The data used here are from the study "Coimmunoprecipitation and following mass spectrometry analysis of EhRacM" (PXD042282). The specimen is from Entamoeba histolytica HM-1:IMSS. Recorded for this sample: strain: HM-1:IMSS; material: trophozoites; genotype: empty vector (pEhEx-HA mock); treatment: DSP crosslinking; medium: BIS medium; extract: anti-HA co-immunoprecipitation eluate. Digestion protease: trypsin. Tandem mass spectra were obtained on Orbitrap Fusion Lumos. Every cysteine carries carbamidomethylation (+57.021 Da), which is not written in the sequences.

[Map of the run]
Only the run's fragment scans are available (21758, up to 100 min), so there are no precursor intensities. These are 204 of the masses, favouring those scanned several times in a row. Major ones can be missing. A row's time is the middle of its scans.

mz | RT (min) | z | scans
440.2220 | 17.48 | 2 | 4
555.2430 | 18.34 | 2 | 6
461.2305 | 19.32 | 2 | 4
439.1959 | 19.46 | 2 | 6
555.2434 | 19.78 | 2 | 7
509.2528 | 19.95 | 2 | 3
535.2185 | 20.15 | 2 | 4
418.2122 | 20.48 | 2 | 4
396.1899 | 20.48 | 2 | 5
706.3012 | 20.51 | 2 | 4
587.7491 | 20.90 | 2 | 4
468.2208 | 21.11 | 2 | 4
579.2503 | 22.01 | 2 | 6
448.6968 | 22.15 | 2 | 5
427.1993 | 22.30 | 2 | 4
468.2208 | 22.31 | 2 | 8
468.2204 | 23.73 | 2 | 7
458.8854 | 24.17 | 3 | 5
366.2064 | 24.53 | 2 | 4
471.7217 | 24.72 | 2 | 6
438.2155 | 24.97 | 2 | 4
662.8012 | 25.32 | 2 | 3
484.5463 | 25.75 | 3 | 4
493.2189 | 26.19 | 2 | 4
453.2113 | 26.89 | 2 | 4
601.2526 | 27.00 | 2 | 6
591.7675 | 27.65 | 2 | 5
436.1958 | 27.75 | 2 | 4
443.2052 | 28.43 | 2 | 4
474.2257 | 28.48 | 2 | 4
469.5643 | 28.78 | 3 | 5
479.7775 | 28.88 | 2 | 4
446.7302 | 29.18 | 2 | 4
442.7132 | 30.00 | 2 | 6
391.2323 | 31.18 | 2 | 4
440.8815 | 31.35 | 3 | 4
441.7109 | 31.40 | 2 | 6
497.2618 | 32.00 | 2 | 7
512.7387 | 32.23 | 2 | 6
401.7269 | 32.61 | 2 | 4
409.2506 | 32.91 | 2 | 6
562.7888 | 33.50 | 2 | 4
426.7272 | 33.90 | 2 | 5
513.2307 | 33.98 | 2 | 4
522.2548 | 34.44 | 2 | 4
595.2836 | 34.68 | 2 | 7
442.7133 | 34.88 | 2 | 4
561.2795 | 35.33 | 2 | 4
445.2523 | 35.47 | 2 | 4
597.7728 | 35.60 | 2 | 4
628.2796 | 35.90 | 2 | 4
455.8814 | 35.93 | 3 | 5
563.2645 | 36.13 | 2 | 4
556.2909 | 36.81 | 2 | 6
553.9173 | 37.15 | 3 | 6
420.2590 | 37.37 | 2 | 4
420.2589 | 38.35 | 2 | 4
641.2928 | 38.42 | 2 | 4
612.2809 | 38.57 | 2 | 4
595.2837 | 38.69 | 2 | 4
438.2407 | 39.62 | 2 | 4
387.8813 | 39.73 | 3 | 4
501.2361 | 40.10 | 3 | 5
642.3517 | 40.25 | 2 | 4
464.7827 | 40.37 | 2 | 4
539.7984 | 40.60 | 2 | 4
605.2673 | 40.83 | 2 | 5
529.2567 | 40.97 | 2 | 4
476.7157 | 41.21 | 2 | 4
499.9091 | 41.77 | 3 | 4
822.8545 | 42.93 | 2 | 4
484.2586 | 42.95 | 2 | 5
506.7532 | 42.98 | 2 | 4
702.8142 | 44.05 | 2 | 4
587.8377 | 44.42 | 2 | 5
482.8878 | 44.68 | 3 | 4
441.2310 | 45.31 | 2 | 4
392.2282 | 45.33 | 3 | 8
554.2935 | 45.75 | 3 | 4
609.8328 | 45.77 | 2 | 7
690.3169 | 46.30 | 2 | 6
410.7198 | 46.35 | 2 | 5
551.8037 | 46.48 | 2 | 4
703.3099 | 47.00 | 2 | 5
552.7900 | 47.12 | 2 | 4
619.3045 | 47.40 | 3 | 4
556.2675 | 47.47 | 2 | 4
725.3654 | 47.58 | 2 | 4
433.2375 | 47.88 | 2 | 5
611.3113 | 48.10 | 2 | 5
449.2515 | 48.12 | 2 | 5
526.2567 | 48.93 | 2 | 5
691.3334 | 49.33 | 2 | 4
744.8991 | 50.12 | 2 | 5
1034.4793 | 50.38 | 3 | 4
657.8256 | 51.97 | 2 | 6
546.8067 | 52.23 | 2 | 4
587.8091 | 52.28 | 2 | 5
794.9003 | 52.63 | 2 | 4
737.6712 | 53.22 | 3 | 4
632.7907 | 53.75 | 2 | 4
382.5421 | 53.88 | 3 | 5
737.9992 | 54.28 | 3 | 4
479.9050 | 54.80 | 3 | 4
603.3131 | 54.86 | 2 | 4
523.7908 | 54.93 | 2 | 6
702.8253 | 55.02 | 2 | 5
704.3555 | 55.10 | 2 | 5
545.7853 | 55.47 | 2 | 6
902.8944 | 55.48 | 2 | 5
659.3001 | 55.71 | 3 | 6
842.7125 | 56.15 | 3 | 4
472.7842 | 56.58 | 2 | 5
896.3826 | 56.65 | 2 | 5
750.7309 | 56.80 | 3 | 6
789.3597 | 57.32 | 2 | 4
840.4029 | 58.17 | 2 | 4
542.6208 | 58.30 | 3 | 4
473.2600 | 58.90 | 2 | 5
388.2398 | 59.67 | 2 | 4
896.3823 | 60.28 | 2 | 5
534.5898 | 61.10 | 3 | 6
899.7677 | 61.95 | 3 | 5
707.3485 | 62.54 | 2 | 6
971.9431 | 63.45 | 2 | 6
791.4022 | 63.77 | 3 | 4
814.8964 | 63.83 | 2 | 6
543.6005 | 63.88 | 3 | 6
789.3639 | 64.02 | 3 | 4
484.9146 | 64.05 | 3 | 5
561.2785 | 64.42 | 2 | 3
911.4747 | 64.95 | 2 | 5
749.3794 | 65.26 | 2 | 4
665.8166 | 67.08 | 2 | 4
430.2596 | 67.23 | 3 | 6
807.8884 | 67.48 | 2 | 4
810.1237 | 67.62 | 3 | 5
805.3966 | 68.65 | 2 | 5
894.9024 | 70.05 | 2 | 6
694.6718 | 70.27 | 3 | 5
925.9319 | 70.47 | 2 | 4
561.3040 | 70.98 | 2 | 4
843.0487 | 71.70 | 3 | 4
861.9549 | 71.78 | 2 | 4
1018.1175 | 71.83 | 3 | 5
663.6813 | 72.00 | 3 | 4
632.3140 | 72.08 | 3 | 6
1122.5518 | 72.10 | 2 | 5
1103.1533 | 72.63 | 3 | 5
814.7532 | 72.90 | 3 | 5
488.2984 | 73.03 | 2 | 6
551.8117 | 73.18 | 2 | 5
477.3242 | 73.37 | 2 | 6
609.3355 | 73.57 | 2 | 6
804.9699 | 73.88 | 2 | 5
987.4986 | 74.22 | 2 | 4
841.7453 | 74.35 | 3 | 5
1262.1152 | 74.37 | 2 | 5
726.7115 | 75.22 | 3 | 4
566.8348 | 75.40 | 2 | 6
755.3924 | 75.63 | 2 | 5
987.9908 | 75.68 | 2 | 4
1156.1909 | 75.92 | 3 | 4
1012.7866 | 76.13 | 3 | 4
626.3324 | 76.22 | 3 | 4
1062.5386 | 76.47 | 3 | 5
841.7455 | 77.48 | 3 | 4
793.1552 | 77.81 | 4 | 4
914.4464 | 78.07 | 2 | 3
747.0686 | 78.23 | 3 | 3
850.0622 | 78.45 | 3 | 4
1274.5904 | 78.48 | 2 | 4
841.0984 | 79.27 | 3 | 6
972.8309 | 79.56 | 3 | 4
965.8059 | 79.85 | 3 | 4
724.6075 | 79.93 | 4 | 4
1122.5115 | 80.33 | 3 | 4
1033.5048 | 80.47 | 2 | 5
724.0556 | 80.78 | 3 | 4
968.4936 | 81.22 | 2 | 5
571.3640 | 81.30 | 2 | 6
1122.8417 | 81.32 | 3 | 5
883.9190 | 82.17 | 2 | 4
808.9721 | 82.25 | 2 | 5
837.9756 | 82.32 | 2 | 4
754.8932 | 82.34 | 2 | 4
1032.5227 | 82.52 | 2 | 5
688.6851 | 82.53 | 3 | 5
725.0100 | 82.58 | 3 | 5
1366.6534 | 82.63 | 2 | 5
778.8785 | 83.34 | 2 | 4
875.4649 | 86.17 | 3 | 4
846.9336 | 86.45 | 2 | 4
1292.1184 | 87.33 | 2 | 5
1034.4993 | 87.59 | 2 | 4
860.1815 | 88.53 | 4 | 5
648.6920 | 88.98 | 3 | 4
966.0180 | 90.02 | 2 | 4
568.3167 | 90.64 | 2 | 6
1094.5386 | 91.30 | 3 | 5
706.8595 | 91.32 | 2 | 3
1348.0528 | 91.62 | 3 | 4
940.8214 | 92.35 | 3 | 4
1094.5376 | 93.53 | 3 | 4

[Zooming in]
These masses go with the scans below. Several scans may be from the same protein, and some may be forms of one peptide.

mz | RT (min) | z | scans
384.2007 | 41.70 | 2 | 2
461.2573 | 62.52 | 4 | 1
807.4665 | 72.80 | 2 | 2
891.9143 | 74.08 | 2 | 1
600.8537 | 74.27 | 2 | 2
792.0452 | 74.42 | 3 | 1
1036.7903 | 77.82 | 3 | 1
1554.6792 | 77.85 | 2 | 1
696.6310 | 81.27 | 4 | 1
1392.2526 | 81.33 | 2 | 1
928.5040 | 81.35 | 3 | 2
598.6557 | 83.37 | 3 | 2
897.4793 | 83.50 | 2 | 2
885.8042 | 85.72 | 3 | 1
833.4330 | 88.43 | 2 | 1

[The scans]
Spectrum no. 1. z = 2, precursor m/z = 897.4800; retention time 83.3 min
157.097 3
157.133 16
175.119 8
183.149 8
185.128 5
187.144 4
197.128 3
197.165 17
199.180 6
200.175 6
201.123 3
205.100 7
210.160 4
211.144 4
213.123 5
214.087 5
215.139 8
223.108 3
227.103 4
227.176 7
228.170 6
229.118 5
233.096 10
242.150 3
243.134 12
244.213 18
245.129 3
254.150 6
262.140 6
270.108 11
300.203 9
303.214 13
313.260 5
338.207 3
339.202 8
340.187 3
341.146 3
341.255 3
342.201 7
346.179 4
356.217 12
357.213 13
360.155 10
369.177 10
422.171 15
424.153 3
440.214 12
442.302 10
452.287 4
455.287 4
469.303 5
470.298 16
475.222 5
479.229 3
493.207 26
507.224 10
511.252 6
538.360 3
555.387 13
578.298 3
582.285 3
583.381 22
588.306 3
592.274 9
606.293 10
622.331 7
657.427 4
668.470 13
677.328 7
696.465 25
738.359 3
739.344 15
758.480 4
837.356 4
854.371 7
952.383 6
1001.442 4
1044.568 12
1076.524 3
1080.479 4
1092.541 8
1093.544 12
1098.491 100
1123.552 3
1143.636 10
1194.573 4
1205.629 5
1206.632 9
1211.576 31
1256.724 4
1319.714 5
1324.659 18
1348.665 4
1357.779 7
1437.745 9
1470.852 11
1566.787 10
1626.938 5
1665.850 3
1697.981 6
Peptide call: KVEILLPFDFVACDK
How sure: very strong
Explained peaks: internal IL-CO (199.180), a2 (200.175), internal VE-CO (201.123), b2-H2O (210.160), b2-NH3 (211.144), internal EI-CO (215.139), internal IL (227.176), b2 (228.170), internal VE (229.118), internal EI (243.134), internal PF (245.129), y2 (262.140), internal EIL-H2O (338.207), b3-H2O (339.202), b3-NH3 (340.187), internal VEI (342.201), internal EIL (356.217), b3 (357.213), internal PFD (360.155), y3 (422.171), a4 (442.302), b4-H2O (452.287), internal VEIL (455.287), internal EILL (469.303), b4 (470.298), y4 (493.207), internal PFDF (507.224), a5 (555.387), b5 (583.381), y5 (592.274), y10 2+ (606.293), a6 (668.470), internal PFDFVA (677.328), b6 (696.465), y6 (739.344), y7 (854.371), y8 (1001.442), y9-H2O (1080.479), y9 (1098.491), y10 (1211.576), y11 (1324.659), y12 (1437.745), y13 (1566.787), y14 (1665.850)

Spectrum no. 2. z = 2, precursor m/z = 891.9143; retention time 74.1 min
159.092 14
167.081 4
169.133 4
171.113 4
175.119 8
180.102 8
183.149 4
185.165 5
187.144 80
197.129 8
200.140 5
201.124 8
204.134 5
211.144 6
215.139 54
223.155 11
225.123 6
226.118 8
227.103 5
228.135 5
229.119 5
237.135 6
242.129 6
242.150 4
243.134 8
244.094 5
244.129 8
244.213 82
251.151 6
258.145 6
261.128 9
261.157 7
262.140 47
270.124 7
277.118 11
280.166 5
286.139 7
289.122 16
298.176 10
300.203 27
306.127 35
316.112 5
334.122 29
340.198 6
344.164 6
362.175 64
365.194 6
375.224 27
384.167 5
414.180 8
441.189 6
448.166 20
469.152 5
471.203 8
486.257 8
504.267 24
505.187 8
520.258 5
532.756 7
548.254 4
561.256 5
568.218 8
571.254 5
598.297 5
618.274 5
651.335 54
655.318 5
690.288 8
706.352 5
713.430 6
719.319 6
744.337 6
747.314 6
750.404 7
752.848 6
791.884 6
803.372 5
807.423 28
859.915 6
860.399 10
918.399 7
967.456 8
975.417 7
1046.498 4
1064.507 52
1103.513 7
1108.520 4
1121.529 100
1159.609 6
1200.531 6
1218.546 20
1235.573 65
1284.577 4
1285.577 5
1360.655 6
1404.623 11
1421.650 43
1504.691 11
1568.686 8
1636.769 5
Peptide call: TIM(+15.99)WNGPCGVFEIDK
How sure: very strong
Explained peaks: W immonium (159.092), a2 (187.144), b2-H2O (197.129), internal ID-CO (201.124), b2 (215.139), internal EI-H2O (225.123), internal ID (229.119), internal EI (243.134), y2-H2O (244.129), internal IM(+15.99) (261.128), y2 (262.140), internal FE (277.118), b3-CH4SO (298.176), internal M(+15.99)W-CO (306.127), internal M(+15.99)W (334.122), b3-H2O (344.164), b3 (362.175), y3 (375.224), internal PCGV (414.180), internal M(+15.99)WN (448.166), y4-H2O (486.257), y4 (504.267), internal M(+15.99)WNG (505.187), a4 (520.258), y9 2+ (532.756), b4 (548.254), b5-CH4SO (598.297), y5 (651.335), b6-CH4SO (655.318), internal PCGVFE (690.288), b6 (719.319), y6 (750.404), y7 (807.423), precursor-CH4SO 2+ (859.915), y8 (967.456), y9-H2O (1046.498), y9 (1064.507), y10-H2O (1103.513), y10 (1121.529), y11-NH3 (1218.546), y11 (1235.573), y12-NH3 (1404.623), y12 (1421.650), y13-CH4SO (1504.691), y13 (1568.686)

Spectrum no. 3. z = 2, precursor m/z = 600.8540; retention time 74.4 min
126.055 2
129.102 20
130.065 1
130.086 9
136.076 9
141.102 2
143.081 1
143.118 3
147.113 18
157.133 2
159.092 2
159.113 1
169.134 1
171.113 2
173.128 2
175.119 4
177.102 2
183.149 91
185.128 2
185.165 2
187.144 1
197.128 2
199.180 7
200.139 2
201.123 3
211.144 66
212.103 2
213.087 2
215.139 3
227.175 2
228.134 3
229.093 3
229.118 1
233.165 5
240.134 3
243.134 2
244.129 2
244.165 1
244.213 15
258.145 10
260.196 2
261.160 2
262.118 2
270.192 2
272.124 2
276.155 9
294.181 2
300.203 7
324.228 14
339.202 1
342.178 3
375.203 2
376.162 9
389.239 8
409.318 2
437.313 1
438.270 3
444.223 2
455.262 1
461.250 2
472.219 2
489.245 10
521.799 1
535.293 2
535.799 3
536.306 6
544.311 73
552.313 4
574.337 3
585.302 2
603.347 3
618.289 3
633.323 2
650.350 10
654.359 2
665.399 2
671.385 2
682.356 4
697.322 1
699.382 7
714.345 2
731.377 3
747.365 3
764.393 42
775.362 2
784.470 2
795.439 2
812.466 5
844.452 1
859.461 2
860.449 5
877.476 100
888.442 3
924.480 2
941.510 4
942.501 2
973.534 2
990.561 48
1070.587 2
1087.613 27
Peptide call: IPIINNFLEK
How sure: very strong
Explained peaks: y1-H2O (129.102), y1-NH3 (130.086), y1 (147.113), a2 (183.149), internal II-CO (199.180), internal IN-CO (200.139), b2 (211.144), internal LE-CO (215.139), internal II (227.175), internal IN (228.134), internal NN (229.093), internal FL-CO (233.165), internal LE (243.134), y2-H2O (258.145), internal FL (261.160), internal NF (262.118), y2 (276.155), b3 (324.228), internal INN (342.178), internal NFL (375.203), internal NNF (376.162), y3 (389.239), a4 (409.318), b4 (437.313), internal PIIN (438.270), internal IINN (455.262), internal INNF (489.245), y9-NH3 2+ (535.799), y4 (536.306), y9 2+ (544.311), internal PIINN (552.313), y5-NH3 (633.323), y5 (650.350), b6 (665.399), internal PIINNF (699.382), y6-NH3 (747.365), y6 (764.393), a7 (784.470), b7-NH3 (795.439), b7 (812.466), y7-H2O (859.461), y7-NH3 (860.449), y7 (877.476), y8-NH3 (973.534), y8 (990.561), y9-NH3 (1070.587), y9 (1087.613)

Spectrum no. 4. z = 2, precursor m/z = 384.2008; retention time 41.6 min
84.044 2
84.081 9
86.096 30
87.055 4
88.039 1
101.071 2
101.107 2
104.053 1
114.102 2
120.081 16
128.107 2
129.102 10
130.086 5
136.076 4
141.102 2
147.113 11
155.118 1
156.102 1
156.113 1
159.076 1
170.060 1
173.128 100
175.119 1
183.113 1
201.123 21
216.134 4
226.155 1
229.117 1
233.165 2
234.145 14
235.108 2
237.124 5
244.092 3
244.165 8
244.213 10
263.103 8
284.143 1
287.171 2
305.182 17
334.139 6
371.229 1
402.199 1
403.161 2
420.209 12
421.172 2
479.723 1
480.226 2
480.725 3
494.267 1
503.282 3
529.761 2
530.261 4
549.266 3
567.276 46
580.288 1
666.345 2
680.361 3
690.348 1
Peptide call: SLFDASK
How sure: very strong
Explained peaks: K-NH3 immonium (84.081), L/I immonium (86.096), D immonium (88.039), K immonium (101.107), F immonium (120.081), y1-H2O (129.102), y1-NH3 (130.086), y1 (147.113), internal AS (159.076), a2 (173.128), b2-H2O (183.113), b2 (201.123), y2-H2O (216.134), y2 (234.145), internal FD-CO (235.108), internal FD (263.103), y5 2+ (284.143), y3-H2O (287.171), y3 (305.182), internal FDA (334.139), y4-H2O (402.199), y4 (420.209), internal FDAS (421.172), y5-H2O (549.266), y5 (567.276), y6 (680.361)

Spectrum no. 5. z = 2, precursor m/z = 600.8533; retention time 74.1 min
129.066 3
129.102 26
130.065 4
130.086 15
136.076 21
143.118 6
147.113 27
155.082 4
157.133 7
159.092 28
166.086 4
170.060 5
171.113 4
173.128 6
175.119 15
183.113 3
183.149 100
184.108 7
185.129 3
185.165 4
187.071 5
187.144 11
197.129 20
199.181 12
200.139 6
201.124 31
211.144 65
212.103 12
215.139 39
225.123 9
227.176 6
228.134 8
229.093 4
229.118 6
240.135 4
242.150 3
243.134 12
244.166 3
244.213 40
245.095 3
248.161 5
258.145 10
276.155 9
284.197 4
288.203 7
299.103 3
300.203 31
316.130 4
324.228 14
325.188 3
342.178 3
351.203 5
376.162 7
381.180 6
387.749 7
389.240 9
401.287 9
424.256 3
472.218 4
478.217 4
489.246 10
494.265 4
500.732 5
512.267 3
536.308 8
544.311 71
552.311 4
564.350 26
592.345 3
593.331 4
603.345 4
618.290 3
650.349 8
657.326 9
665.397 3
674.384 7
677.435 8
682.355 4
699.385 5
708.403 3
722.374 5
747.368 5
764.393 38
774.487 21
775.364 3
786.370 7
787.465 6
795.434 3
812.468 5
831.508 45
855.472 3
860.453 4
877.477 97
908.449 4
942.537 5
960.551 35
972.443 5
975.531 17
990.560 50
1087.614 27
Same precursor as scan 3 and at about the same time. Shared peaks include that scan's y3, y4, y5, y6, y7, y8, y9 and y9 2+.
Peptide call: IPIINNFLEK
How sure: very strong
Explained peaks: y1-H2O (129.102), y1-NH3 (130.086), y1 (147.113), a2 (183.149), internal II-CO (199.181), internal IN-CO (200.139), b2 (211.144), internal II (227.176), internal IN (228.134), internal NN (229.093), y2-H2O (258.145), y2 (276.155), b3 (324.228), internal INN (342.178), internal NNF (376.162), y3 (389.240), internal INNF (489.246), y4 (536.308), y9 2+ (544.311), internal PIINN (552.311), precursor-NH3 2+ (592.345), y5 (650.349), b6 (665.397), internal PIINNF (699.385), y6-NH3 (747.368), y6 (764.393), b7-NH3 (795.434), b7 (812.468), y7-NH3 (860.453), y7 (877.477), y8 (990.560), y9 (1087.614)
Probable second peptide in the scan: ELEGPIYLLR, 2+, precursor 601.84. Ions: y1 (175.119), b2 (243.134), y2 (288.203), y3 (401.287), y4 (564.350), y5 (677.435), y6 (774.487), y7 (831.508), y8 (960.551)

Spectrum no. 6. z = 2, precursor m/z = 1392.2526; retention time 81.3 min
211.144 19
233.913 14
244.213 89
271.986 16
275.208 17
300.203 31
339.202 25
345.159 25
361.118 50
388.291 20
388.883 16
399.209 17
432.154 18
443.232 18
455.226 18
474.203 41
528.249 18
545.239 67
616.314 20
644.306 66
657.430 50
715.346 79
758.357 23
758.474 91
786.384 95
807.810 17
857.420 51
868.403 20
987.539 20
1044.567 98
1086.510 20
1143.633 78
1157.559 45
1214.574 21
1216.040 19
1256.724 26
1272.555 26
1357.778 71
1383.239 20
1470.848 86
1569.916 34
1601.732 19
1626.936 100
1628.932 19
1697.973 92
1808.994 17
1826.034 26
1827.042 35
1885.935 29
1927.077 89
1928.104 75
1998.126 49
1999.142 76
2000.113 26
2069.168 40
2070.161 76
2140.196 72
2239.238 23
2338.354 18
Peptide call: ALCEAVAAATQAGVLTIVGGGDTPTALKK
How sure: very strong
Explained peaks: y2 (275.208), b3 (345.159), internal CEA (361.118), y3 (388.291), b4 (474.203), b5 (545.239), a6 (616.314), b6 (644.306), y6 (657.430), b7 (715.346), y7 (758.474), b8 (786.384), b9 (857.420), y10 (987.539), y11 (1044.567), b11 (1086.510), y12 (1143.633), b12 (1157.559), b13 (1214.574), y13 (1256.724), y14 (1357.778), precursor-H2O 2+ (1383.239), y15 (1470.848), y16 (1569.916), y17 (1626.936), y18 (1697.973), y19-NH3 (1808.994), y19 (1826.034), y19 iso1 (1827.042), y20 (1927.077), y21 (1998.126), y21 iso1 (1999.142), y22 (2069.168), y22 iso1 (2070.161), y23 (2140.196), y24 (2239.238)

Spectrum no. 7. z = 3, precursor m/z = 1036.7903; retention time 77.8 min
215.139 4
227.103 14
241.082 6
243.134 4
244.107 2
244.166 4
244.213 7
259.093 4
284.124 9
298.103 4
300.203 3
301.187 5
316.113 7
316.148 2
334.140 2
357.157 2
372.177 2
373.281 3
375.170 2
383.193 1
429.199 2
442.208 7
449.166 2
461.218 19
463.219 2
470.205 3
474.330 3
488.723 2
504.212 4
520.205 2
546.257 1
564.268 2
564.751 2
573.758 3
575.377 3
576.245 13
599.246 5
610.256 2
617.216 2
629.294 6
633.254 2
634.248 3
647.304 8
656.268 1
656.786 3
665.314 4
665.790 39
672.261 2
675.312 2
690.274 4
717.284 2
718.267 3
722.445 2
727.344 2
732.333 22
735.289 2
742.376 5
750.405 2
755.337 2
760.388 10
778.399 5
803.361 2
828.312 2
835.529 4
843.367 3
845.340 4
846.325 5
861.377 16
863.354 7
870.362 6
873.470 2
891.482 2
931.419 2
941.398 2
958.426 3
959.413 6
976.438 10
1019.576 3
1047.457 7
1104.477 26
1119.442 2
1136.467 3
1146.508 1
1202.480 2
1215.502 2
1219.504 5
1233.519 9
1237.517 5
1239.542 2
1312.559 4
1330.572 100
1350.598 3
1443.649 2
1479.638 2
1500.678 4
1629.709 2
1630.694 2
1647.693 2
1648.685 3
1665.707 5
Peptide call: FGEDANTQICTLEEGIPEGWEGVDCGPK
How sure: very strong
Explained peaks: internal TL (215.139), internal PE (227.103), internal EE-H2O (241.082), internal LE (243.134), internal GW (244.107), y2 (244.166), internal EE (259.093), internal PEG (284.124), internal EDA-H2O (298.103), y3 (301.187), internal EDA (316.113), b3 (334.140), internal ICT-H2O (357.157), internal LEE (372.177), internal ICT (375.170), internal LEEG (429.199), b4 (449.166), y4 (461.218), internal PEGW (470.205), internal CTLE (504.212), b5 (520.205), y5 (576.245), internal PEGWE (599.246), b6-NH3 (617.216), b6 (634.248), internal PEGWEG (656.268), y12-H2O 2+ (656.786), y12 2+ (665.790), y6 (675.312), b7-H2O (717.284), b7-NH3 (718.267), y7 (732.333), b7 (735.289), y8-H2O (843.367), b8-H2O (845.340), b8-NH3 (846.325), y8 (861.377), b8 (863.354), b9-H2O (958.426), b9-NH3 (959.413), b9 (976.438), y9 (1047.457), y10 (1104.477), b10-NH3 (1119.442), b10 (1136.467), y11-H2O (1215.502), b11-H2O (1219.504), y11 (1233.519), b11 (1237.517), y12-H2O (1312.559), y12 (1330.572), b12 (1350.598), y13 (1443.649), b13 (1479.638), y14 (1500.678), y15 (1629.709), b15-H2O (1647.693), b15-NH3 (1648.685), b15 (1665.707)

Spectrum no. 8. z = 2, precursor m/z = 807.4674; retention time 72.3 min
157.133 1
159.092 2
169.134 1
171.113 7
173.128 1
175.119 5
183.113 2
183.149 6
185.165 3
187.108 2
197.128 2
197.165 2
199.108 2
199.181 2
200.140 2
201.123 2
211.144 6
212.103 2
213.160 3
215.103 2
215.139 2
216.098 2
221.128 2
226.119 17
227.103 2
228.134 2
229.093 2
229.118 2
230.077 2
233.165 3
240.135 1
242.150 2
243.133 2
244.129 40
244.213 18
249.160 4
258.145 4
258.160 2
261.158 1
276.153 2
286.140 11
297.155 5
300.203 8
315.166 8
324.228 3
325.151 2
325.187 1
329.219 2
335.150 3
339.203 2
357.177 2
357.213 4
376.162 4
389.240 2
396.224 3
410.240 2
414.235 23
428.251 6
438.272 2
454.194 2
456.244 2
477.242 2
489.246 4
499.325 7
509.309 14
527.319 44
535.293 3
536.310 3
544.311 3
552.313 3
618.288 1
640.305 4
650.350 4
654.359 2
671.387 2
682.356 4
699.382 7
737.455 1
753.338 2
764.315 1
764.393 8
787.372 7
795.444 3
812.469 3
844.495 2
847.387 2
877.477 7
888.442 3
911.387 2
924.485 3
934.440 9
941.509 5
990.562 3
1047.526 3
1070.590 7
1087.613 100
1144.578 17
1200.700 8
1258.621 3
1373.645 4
Against scan 3, the neutral mass is about 413.23 Da heavier. Recurring here: that scan's y3, y4, y5, y6, y7, y8, y9 and y9 2+. Moved by the same mass: that scan's b3 to 737.455 (b7 here).
Peptide call: VADKIPIINNFLEK
How sure: very strong
Explained peaks: b2 (171.113), internal IP-CO (183.149), internal IN-CO (200.140), internal IP (211.144), internal LE-CO (215.139), internal IN (228.134), internal NN (229.093), internal FL-CO (233.165), internal LE (243.133), internal DK (244.129), a3 (258.145), internal FL (261.158), y2 (276.153), b3 (286.140), internal ADK (315.166), internal IPI (324.228), internal DKI (357.213), internal NNF (376.162), y3 (389.240), b4-H2O (396.224), b4 (414.235), internal ADKI (428.251), internal PIIN (438.272), internal INNF (489.246), a5 (499.325), b5-H2O (509.309), b5 (527.319), y4 (536.310), y9 2+ (544.311), internal PIINN (552.313), y5 (650.350), internal PIINNF (699.382), b7 (737.455), y6 (764.393), y7 (877.477), y8 (990.562), y9-NH3 (1070.590), y9 (1087.613), y10 (1200.700)

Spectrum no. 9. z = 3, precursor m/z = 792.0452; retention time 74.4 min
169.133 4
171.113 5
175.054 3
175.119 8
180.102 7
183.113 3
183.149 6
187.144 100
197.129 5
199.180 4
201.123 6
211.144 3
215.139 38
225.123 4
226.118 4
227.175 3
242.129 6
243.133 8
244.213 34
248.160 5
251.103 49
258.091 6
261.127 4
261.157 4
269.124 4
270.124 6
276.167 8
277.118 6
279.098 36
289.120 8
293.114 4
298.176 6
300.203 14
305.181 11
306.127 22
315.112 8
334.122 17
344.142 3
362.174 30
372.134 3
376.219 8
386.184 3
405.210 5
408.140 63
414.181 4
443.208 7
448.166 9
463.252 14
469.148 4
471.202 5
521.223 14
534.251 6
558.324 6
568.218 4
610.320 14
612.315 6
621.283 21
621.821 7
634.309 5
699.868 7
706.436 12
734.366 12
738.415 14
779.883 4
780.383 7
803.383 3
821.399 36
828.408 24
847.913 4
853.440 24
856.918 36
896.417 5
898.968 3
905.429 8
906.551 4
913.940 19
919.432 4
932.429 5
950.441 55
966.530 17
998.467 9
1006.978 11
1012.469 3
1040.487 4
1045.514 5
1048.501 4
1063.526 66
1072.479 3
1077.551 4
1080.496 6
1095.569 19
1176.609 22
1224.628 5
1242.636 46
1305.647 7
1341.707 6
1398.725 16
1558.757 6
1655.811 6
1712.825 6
Relative to scan 2, the neutral mass is about 591.30 Da heavier. The peaks in common include that scan's b2 and b3. Moved by the same mass: that scan's y2 to 853.440 (y8 here), y3 to 966.530 (y9 here), y4 to 1095.569 (y10 here), y5 to 1242.636 (y11 here), y6 to 1341.707 (y12 here).
Peptide call: TIM(+15.99)WNGPCGVFEIDKFSAGTK
How sure: very strong
Explained peaks: y4-NH3 2+ (180.102), a2 (187.144), b2-H2O (197.129), b2 (215.139), internal EI-H2O (225.123), internal EI (243.133), y2 (248.160), internal PC (258.091), internal IM(+15.99) (261.127), internal NGP (269.124), internal FE (277.118), b3-CH4SO (298.176), y3 (305.181), internal M(+15.99)W-CO (306.127), internal GPC (315.112), internal M(+15.99)W (334.122), b3 (362.174), internal GPCG (372.134), y4 (376.219), internal PCGV (414.181), internal M(+15.99)WN (448.166), y5 (463.252), y6 (610.320), y11 2+ (621.821), y13 2+ (699.868), y7 (738.415), y14 2+ (779.883), y14 2+ iso1 (780.383), y15 2+ (828.408), y16-H2O 2+ (847.913), y8 (853.440), y16 2+ (856.918), y17-NH3 2+ (905.429), y17 2+ (913.940), y9 (966.530), y18-NH3 2+ (998.467), y18 2+ (1006.978), y19-CH4SO 2+ (1048.501), y10-H2O (1077.551), y19 2+ (1080.496), y10 (1095.569), y11-H2O (1224.628), y11 (1242.636), y12 (1341.707), y13 (1398.725), y14 (1558.757), y15 (1655.811), y16 (1712.825)

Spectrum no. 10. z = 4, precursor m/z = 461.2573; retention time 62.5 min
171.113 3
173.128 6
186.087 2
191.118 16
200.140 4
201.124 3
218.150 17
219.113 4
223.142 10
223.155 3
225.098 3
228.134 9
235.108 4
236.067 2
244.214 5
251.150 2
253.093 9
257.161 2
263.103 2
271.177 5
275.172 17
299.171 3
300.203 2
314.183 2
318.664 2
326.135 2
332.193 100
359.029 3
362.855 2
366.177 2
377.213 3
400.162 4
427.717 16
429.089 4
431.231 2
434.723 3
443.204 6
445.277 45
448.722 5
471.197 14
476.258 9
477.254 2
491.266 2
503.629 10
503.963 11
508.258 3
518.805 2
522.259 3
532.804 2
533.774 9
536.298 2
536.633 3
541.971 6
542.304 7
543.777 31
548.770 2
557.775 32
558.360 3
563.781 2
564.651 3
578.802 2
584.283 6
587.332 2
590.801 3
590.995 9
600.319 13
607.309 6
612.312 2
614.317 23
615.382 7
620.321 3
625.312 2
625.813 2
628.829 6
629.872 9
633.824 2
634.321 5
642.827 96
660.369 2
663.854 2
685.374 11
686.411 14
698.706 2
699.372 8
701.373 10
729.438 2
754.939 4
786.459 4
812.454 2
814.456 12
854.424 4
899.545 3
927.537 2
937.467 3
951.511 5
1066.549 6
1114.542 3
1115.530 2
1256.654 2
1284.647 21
Peptide call: AFDHINRPYLGILGGAK
How sure: very strong
Explained peaks: internal LG (171.113), internal GGA (186.087), a2 (191.118), y2-H2O (200.140), y2-NH3 (201.124), y2 (218.150), b2 (219.113), y5 2+ (223.142), internal HI-CO (223.155), internal DH-CO (225.098), internal IN (228.134), internal FD-CO (235.108), internal HI (251.150), internal DH (253.093), y3-H2O (257.161), internal FD (263.103), y3 (275.172), internal LGGA (299.171), y4-H2O (314.183), y4 (332.193), internal DHI (366.177), internal FDH (400.162), b7 2+ (427.717), internal PYLG (431.231), a4 (443.204), y5 (445.277), b4 (471.197), y14 3+ (503.629), y14 3+ iso1 (503.963), y15 3+ (541.971), y15 3+ iso1 (542.304), b9-H2O 2+ (548.770), b9 2+ (557.775), y6 (558.360), b5 (584.283), y16 3+ (590.995), b10 2+ (614.317), y7 (615.382), y12 2+ (629.872), b11-H2O 2+ (633.824), b11-NH3 2+ (634.321), b11 2+ (642.827), y13 2+ (686.411), b12 2+ (699.372), y14 2+ (754.939), y15 2+ (812.454), b7 (854.424), b9 (1114.542), a11 (1256.654), b11 (1284.647)

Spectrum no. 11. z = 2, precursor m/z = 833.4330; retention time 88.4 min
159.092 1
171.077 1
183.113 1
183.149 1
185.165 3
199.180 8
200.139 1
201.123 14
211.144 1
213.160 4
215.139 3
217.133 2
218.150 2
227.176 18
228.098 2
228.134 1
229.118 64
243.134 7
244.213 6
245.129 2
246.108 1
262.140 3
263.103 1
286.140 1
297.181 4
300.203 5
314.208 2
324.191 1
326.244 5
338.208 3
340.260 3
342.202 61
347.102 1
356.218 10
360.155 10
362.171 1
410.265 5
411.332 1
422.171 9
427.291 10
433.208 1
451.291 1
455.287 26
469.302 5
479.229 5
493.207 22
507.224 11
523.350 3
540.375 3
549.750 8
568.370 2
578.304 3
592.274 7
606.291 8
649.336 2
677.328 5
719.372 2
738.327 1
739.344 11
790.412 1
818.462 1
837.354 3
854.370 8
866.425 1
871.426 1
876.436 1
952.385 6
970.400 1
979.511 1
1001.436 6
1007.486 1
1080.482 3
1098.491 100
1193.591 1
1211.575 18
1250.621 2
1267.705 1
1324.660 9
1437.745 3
Compared with scan 1, this peptide measures about 128.09 Da lighter. Shared peaks include that scan's y6, y7, y8, y9, y10, y10 2+, y11 and y12. Moved by the same mass: scan 1's b3 to 229.118 (b2 here), b4 to 342.202 (b3 here), b5 to 455.287 (b4 here), b6 to 568.370 (b5 here).
Peptide call: VEILLPFDFVACDK
How sure: very strong
Explained peaks: internal LP-CO (183.149), internal IL-CO (199.180), a2 (201.123), internal LP (211.144), internal EI-CO (215.139), internal PF-CO (217.133), internal IL (227.176), b2 (229.118), internal EI (243.134), internal PF (245.129), y2 (262.140), internal FD (263.103), a3 (314.208), b3-H2O (324.191), internal EIL-H2O (338.208), internal ILL (340.260), b3 (342.202), internal ACD (347.102), internal EIL (356.218), internal PFD (360.155), internal DFV (362.171), y3 (422.171), a4 (427.291), internal DFVA (433.208), b4 (455.287), internal EILL (469.302), y4 (493.207), internal PFDF (507.224), a5 (540.375), y9 2+ (549.750), b5 (568.370), y5 (592.274), y10 2+ (606.291), internal PFDFVA (677.328), y12 2+ (719.372), y6 (739.344), y7 (854.370), y8 (1001.436), y9-H2O (1080.482), y9 (1098.491), y10 (1211.575), y11 (1324.660), y12 (1437.745)

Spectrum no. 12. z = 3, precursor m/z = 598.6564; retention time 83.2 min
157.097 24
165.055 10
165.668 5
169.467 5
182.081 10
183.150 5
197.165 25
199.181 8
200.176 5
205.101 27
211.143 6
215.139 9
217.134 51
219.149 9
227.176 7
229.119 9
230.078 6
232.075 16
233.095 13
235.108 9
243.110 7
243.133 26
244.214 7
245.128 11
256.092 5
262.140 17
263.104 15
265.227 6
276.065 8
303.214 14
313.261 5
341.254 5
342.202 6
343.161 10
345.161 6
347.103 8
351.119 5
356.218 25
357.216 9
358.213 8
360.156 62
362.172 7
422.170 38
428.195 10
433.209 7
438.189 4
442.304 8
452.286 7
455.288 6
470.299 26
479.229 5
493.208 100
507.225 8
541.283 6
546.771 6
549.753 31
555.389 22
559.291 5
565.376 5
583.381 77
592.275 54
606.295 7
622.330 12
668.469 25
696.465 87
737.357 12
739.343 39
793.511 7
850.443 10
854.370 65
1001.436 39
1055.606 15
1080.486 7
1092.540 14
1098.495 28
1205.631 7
The same neutral mass as scan 1, at another charge and at about the same time. Shared peaks include that scan's y3, y4, y5, y6, y7, y8, y9 and y10 2+.
Peptide call: KVEILLPFDFVACDK
How sure: very strong
Explained peaks: internal IL-CO (199.181), a2 (200.176), b2-NH3 (211.143), internal EI-CO (215.139), internal PF-CO (217.134), internal IL (227.176), internal VE (229.119), internal AC (232.075), internal FD-CO (235.108), internal EI (243.133), internal PF (245.128), y2 (262.140), internal FD (263.104), internal CD (276.065), internal VEI (342.202), internal ACD (347.103), internal EIL (356.218), b3 (357.216), internal LPF (358.213), internal PFD (360.156), internal DFV (362.172), y3 (422.170), internal DFVA (433.209), a4 (442.304), b4-H2O (452.286), internal VEIL (455.288), b4 (470.299), y4 (493.208), internal PFDF (507.225), y9 2+ (549.753), a5 (555.389), b5-H2O (565.376), b5 (583.381), y5 (592.275), y10 2+ (606.295), a6 (668.469), b6 (696.465), y6 (739.343), b7 (793.511), y7 (854.370), y8 (1001.436), b9 (1055.606), y9-H2O (1080.486), y9 (1098.495)

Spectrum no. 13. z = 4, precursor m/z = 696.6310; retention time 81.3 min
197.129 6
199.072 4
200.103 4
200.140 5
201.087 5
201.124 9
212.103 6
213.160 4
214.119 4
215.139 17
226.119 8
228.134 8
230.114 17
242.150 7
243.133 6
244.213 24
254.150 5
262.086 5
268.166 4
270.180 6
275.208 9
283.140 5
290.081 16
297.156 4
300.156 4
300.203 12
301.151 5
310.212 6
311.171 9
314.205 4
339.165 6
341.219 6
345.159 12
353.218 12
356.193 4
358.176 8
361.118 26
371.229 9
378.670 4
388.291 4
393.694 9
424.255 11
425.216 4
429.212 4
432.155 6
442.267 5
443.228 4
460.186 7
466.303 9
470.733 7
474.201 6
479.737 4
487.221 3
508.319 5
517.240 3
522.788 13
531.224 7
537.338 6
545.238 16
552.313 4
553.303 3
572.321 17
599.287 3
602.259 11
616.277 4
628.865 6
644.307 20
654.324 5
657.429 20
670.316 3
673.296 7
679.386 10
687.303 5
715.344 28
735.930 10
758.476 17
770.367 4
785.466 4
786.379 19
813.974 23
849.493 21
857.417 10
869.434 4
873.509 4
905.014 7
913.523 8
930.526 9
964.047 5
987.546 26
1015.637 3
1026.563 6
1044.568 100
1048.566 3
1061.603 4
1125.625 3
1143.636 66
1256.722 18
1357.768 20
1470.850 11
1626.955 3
Same neutral mass as scan 6, at another charge and at about the same time. The peaks in common include that scan's y7, y10, y11, y12, y13, y14, y15 and y17.
Peptide call: ALCEAVAAATQAGVLTIVGGGDTPTALKK
How sure: very strong
Explained peaks: internal LT-H2O (197.129), internal QA (200.103), internal EA (201.087), internal TQ-H2O (212.103), internal VL (213.160), internal AAA (214.119), internal LT (215.139), internal AGV (228.134), internal TQ (230.114), internal AVA (242.150), internal CE-CO (262.086), internal GVL (270.180), y2 (275.208), internal ATQ-H2O (283.140), internal CE (290.081), internal EAV (300.156), internal ATQ (301.151), internal VLT (314.205), internal AGVL (341.219), b3 (345.159), internal QAGV (356.193), internal CEA (361.118), y7-NH3 2+ (371.229), y3 (388.291), internal CEAV (460.186), b4 (474.201), a5 (517.240), y11 2+ (522.788), b5 (545.238), y12 2+ (572.321), y13 2+ (628.865), b6 (644.307), y6 (657.429), y14 2+ (679.386), b7 (715.344), y15 2+ (735.930), y7 (758.476), y16 2+ (785.466), b8 (786.379), y17 2+ (813.974), y18 2+ (849.493), b9 (857.417), y8 (873.509), y19-NH3 2+ (905.014), y19 2+ (913.523), y9 (930.526), y20 2+ (964.047), y10 (987.546), y11-H2O (1026.563), y11 (1044.568), y23-H2O 2+ (1061.603), y12-H2O (1125.625), y12 (1143.636), y13 (1256.722), y14 (1357.768), y15 (1470.850), y17 (1626.955)

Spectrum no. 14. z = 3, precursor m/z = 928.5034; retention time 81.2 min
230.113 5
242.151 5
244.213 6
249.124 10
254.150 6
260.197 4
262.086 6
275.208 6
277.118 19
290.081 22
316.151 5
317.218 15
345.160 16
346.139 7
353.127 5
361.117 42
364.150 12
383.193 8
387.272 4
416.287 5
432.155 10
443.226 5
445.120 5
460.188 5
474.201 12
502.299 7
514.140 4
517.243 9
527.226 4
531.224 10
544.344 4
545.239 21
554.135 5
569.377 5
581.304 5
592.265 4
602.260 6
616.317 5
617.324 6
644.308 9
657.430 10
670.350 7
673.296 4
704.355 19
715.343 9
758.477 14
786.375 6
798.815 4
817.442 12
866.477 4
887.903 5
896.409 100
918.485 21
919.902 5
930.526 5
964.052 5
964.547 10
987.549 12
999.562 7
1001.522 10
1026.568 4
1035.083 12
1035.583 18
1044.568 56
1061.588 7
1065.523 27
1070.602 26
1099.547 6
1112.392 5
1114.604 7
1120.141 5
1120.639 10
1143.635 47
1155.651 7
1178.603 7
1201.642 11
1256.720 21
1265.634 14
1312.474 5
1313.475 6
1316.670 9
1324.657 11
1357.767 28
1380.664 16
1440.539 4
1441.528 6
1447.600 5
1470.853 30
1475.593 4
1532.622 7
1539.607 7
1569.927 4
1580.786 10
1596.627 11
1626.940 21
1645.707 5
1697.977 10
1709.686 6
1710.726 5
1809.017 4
The same neutral mass as scan 6, in a different charge state and at about the same time. Shared peaks include scan 6's y11, y12, y13, y14, y15, y16, y17 and y18.
Peptide call: ALCEAVAAATQAGVLTIVGGGDTPTALKK
How sure: very strong
Explained peaks: internal AVA (242.151), y2 (275.208), b3 (345.160), internal CEA (361.117), internal CEAV (460.188), b4 (474.201), a5 (517.243), b5-H2O (527.226), b5 (545.239), a6 (616.317), b6 (644.308), y6 (657.430), b7 (715.343), y7 (758.477), b8 (786.375), y9 (930.526), y20 2+ (964.052), y20 2+ iso1 (964.547), y10 (987.549), y21 2+ (999.562), y22 2+ (1035.083), y22 2+ iso1 (1035.583), y11 (1044.568), y23-H2O 2+ (1061.588), y23 2+ (1070.602), y24 2+ (1120.141), y24 2+ iso1 (1120.639), y12 (1143.635), y25 2+ (1155.651), y13 (1256.720), y14 (1357.767), y15 (1470.853), y16 (1569.927), y17 (1626.940), y18 (1697.977), y19-NH3 (1809.017)
Probable second peptide in the scan: FESLDSLM(+15.99)TLSDDLVR, 2+, precursor 928.95. Ions: b2 (277.118), b3 (364.150), y3 (387.272), y4 (502.299), b5 (592.265), y5 (617.324), y6 (704.355), y7 (817.442), y8 (918.485), y9 (1065.523), y10 (1178.603), y11 (1265.634), y12 (1380.664), y14 (1580.786)

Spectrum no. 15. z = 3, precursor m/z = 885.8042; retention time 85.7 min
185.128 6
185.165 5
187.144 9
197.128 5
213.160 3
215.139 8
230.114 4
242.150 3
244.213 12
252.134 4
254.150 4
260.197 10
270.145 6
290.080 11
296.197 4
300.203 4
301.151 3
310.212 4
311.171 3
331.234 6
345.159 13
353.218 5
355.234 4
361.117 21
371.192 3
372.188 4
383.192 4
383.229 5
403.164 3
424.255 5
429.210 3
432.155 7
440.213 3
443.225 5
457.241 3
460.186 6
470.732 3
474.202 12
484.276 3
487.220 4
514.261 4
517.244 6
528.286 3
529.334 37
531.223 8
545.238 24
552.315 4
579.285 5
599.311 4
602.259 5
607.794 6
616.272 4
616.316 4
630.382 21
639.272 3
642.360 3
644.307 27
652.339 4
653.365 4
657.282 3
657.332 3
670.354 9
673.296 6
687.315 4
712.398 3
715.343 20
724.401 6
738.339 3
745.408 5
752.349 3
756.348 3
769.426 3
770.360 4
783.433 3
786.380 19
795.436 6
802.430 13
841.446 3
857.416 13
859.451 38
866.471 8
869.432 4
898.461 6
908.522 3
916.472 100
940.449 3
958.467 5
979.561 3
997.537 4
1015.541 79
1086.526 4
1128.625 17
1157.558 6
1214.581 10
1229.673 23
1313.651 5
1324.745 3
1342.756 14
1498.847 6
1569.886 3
Compared with scan 14, the neutral mass is about 128.10 Da lighter. Shared peaks include that scan's b3, b4, b5, b6, b7 and b8. Shifted by that mass: scan 14's y6 to 529.334 (y5 here), y7 to 630.382 (y6 here), y9 to 802.430 (y8 here), y10 to 859.451 (y9 here), y11 to 916.472 (y10 here).
Peptide call: ALCEAVAAATQAGVLTIVGGGDTPTALK
How sure: very strong
Explained peaks: b2 (185.128), internal VL-CO (185.165), internal LT-CO (187.144), internal LT-H2O (197.128), internal VL (213.160), internal LT (215.139), internal TQ (230.114), internal AVA (242.150), internal PTA-H2O (252.134), y2 (260.197), internal PTA (270.145), internal CE (290.080), internal ATQ (301.151), y3 (331.234), b3 (345.159), internal CEA (361.117), internal EAVA (371.192), internal AATQ (372.188), internal PTAL (383.229), internal LCE (403.164), internal CEAV (460.186), b4 (474.202), a5 (517.244), y5 (529.334), b5 (545.238), a6 (616.316), y6 (630.382), b6 (644.307), b7 (715.343), y7 (745.408), b8 (786.380), y8 (802.430), y9-H2O (841.446), b9 (857.416), y9 (859.451), y10-H2O (898.461), y10 (916.472), b10-H2O (940.449), b10 (958.467), y11-H2O (997.537), y11 (1015.541), b11 (1086.526), y12 (1128.625), b12 (1157.558), b13 (1214.581), y13 (1229.673), b14 (1313.651), y14-H2O (1324.745), y14 (1342.756), y16 (1498.847), y17 (1569.886)

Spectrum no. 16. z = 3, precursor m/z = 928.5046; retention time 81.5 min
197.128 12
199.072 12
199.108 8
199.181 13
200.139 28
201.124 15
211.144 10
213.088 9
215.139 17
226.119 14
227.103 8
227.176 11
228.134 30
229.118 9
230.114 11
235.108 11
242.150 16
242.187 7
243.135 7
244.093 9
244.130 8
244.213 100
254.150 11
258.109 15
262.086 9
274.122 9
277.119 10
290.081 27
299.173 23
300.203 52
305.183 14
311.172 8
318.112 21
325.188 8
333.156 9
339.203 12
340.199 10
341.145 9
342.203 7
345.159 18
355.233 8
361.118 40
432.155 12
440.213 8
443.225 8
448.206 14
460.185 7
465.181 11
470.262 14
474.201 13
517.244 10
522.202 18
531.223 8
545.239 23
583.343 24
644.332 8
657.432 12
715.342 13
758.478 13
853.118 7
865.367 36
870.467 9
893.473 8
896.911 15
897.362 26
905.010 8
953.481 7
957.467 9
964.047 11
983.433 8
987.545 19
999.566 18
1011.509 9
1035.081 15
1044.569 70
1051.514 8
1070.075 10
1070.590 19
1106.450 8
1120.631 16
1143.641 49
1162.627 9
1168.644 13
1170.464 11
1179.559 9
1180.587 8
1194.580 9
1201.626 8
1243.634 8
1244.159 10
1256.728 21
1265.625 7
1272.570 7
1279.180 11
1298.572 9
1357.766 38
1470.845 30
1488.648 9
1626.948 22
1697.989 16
Same neutral mass as scan 6, at another charge and at about the same time. The peaks in common include scan 6's y10, y11, y12, y13, y14, y15, y17 and y18.
Peptide call: ALCEAVAAATQAGVLTIVGGGDTPTALKK
How sure: very strong
Explained peaks: internal AAT-H2O (226.119), internal AGV (228.134), internal AVA (242.150), internal AAT (244.130), b3 (345.159), internal CEA (361.118), internal CEAV (460.185), b4 (474.201), a5 (517.244), b5 (545.239), y6 (657.432), b7 (715.342), y7 (758.478), y19-NH3 2+ (905.010), y20 2+ (964.047), y10 (987.545), y21 2+ (999.566), y22 2+ (1035.081), y11 (1044.569), y23 2+ (1070.590), y12 (1143.641), y13 (1256.728), y14 (1357.766), y15 (1470.845), y17 (1626.948), y18 (1697.989)

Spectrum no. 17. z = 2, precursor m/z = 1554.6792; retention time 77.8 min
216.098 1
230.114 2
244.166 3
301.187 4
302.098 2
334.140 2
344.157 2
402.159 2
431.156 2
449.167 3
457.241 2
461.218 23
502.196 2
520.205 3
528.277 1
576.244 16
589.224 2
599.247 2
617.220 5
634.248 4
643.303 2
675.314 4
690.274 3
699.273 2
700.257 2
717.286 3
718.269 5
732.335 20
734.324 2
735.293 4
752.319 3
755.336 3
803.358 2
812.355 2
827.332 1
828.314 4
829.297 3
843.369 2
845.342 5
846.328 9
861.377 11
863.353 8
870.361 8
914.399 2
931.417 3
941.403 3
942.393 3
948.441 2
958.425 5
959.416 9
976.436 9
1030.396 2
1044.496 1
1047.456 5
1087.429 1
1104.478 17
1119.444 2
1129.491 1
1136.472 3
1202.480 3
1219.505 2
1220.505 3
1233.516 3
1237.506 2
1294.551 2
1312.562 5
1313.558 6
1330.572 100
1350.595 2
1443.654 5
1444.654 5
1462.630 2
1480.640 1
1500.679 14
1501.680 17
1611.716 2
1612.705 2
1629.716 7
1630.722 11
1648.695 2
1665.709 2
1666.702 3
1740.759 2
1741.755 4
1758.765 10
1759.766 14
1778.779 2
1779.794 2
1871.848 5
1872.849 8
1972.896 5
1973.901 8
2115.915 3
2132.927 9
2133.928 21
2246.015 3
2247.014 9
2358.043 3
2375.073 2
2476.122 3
Same neutral mass as scan 7, at another charge and at about the same time. The peaks in common include scan 7's y8, y9, y10, y11, y12, y13, y14 and y15.
Peptide call: FGEDANTQICTLEEGIPEGWEGVDCGPK
How sure: very strong
Explained peaks: internal NT (216.098), internal TQ (230.114), y2 (244.166), y3 (301.187), internal GED (302.098), b3 (334.140), internal NTQ (344.157), internal DANT (402.159), b4-H2O (431.156), b4 (449.167), internal NTQI (457.241), y4 (461.218), b5-H2O (502.196), b5 (520.205), y5 (576.244), internal PEGWE (599.247), b6-NH3 (617.220), b6 (634.248), y6 (675.314), b7-H2O (717.286), b7-NH3 (718.269), y7 (732.335), b7 (735.293), y8-H2O (843.369), b8-H2O (845.342), b8-NH3 (846.328), y8 (861.377), b8 (863.353), a9 (948.441), b9-H2O (958.425), b9-NH3 (959.416), b9 (976.436), y9 (1047.456), y10 (1104.478), b10-NH3 (1119.444), b10 (1136.472), b11-H2O (1219.505), b11-H2O iso1 (1220.505), y11 (1233.516), b11 (1237.506), y12-H2O (1312.562), y12-NH3 (1313.558), y12 (1330.572), b12 (1350.595), y13 (1443.654), y13 iso1 (1444.654), y14 (1500.679), y14 iso1 (1501.680), y15-H2O (1611.716), y15-NH3 (1612.705), y15 (1629.716), y15 iso1 (1630.722), b15 (1665.709), b15 iso1 (1666.702), y16-H2O (1740.759), y16-H2O iso1 (1741.755), y16 (1758.765), y16 iso1 (1759.766), b16 (1778.779), b16 iso1 (1779.794), y17 (1871.848), y17 iso1 (1872.849), y18 (1972.896), y18 iso1 (1973.901), y19-NH3 (2115.915), y19 (2132.927), y19 iso1 (2133.928), y20 (2246.015)

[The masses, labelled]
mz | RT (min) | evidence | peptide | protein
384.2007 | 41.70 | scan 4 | SLFDASK | Phosphoglycerate kinase (C4M192)
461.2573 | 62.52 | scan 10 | AFDHINRPYLGILGGAK | Phosphoglycerate kinase (C4M192)
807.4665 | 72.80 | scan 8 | VADKIPIINNFLEK | Phosphoglycerate kinase (C4M192)
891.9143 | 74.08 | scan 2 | TIM(+15.99)WNGPCGVFEIDK | Phosphoglycerate kinase (C4M192)
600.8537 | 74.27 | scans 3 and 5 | IPIINNFLEK | Phosphoglycerate kinase (C4M192)
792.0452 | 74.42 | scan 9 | TIM(+15.99)WNGPCGVFEIDKFSAGTK | Phosphoglycerate kinase (C4M192)
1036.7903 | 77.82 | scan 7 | FGEDANTQICTLEEGIPEGWEGVDCGPK | Phosphoglycerate kinase (C4M192)
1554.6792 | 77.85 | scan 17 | FGEDANTQICTLEEGIPEGWEGVDCGPK | Phosphoglycerate kinase (C4M192)
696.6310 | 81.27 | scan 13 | ALCEAVAAATQAGVLTIVGGGDTPTALKK | Phosphoglycerate kinase (C4M192)
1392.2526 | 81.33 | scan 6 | ALCEAVAAATQAGVLTIVGGGDTPTALKK | Phosphoglycerate kinase (C4M192)
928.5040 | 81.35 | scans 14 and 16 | ALCEAVAAATQAGVLTIVGGGDTPTALKK | Phosphoglycerate kinase (C4M192)
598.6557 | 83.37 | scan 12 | KVEILLPFDFVACDK | Phosphoglycerate kinase (C4M192)
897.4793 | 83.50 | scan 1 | KVEILLPFDFVACDK | Phosphoglycerate kinase (C4M192)
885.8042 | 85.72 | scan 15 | ALCEAVAAATQAGVLTIVGGGDTPTALK | Phosphoglycerate kinase (C4M192)
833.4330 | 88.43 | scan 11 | VEILLPFDFVACDK | Phosphoglycerate kinase (C4M192)

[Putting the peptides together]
- Scans 1, 2, 3, 4, 5, 6, 7, 8, 9, 10, 11, 12, 13, 14, 15, 16 and 17: 11 peptides of Phosphoglycerate kinase (EHI_188180, C4M192). These scans cover residues 197-227, 253-259, 274-316 and 330-379 of its 415 residues.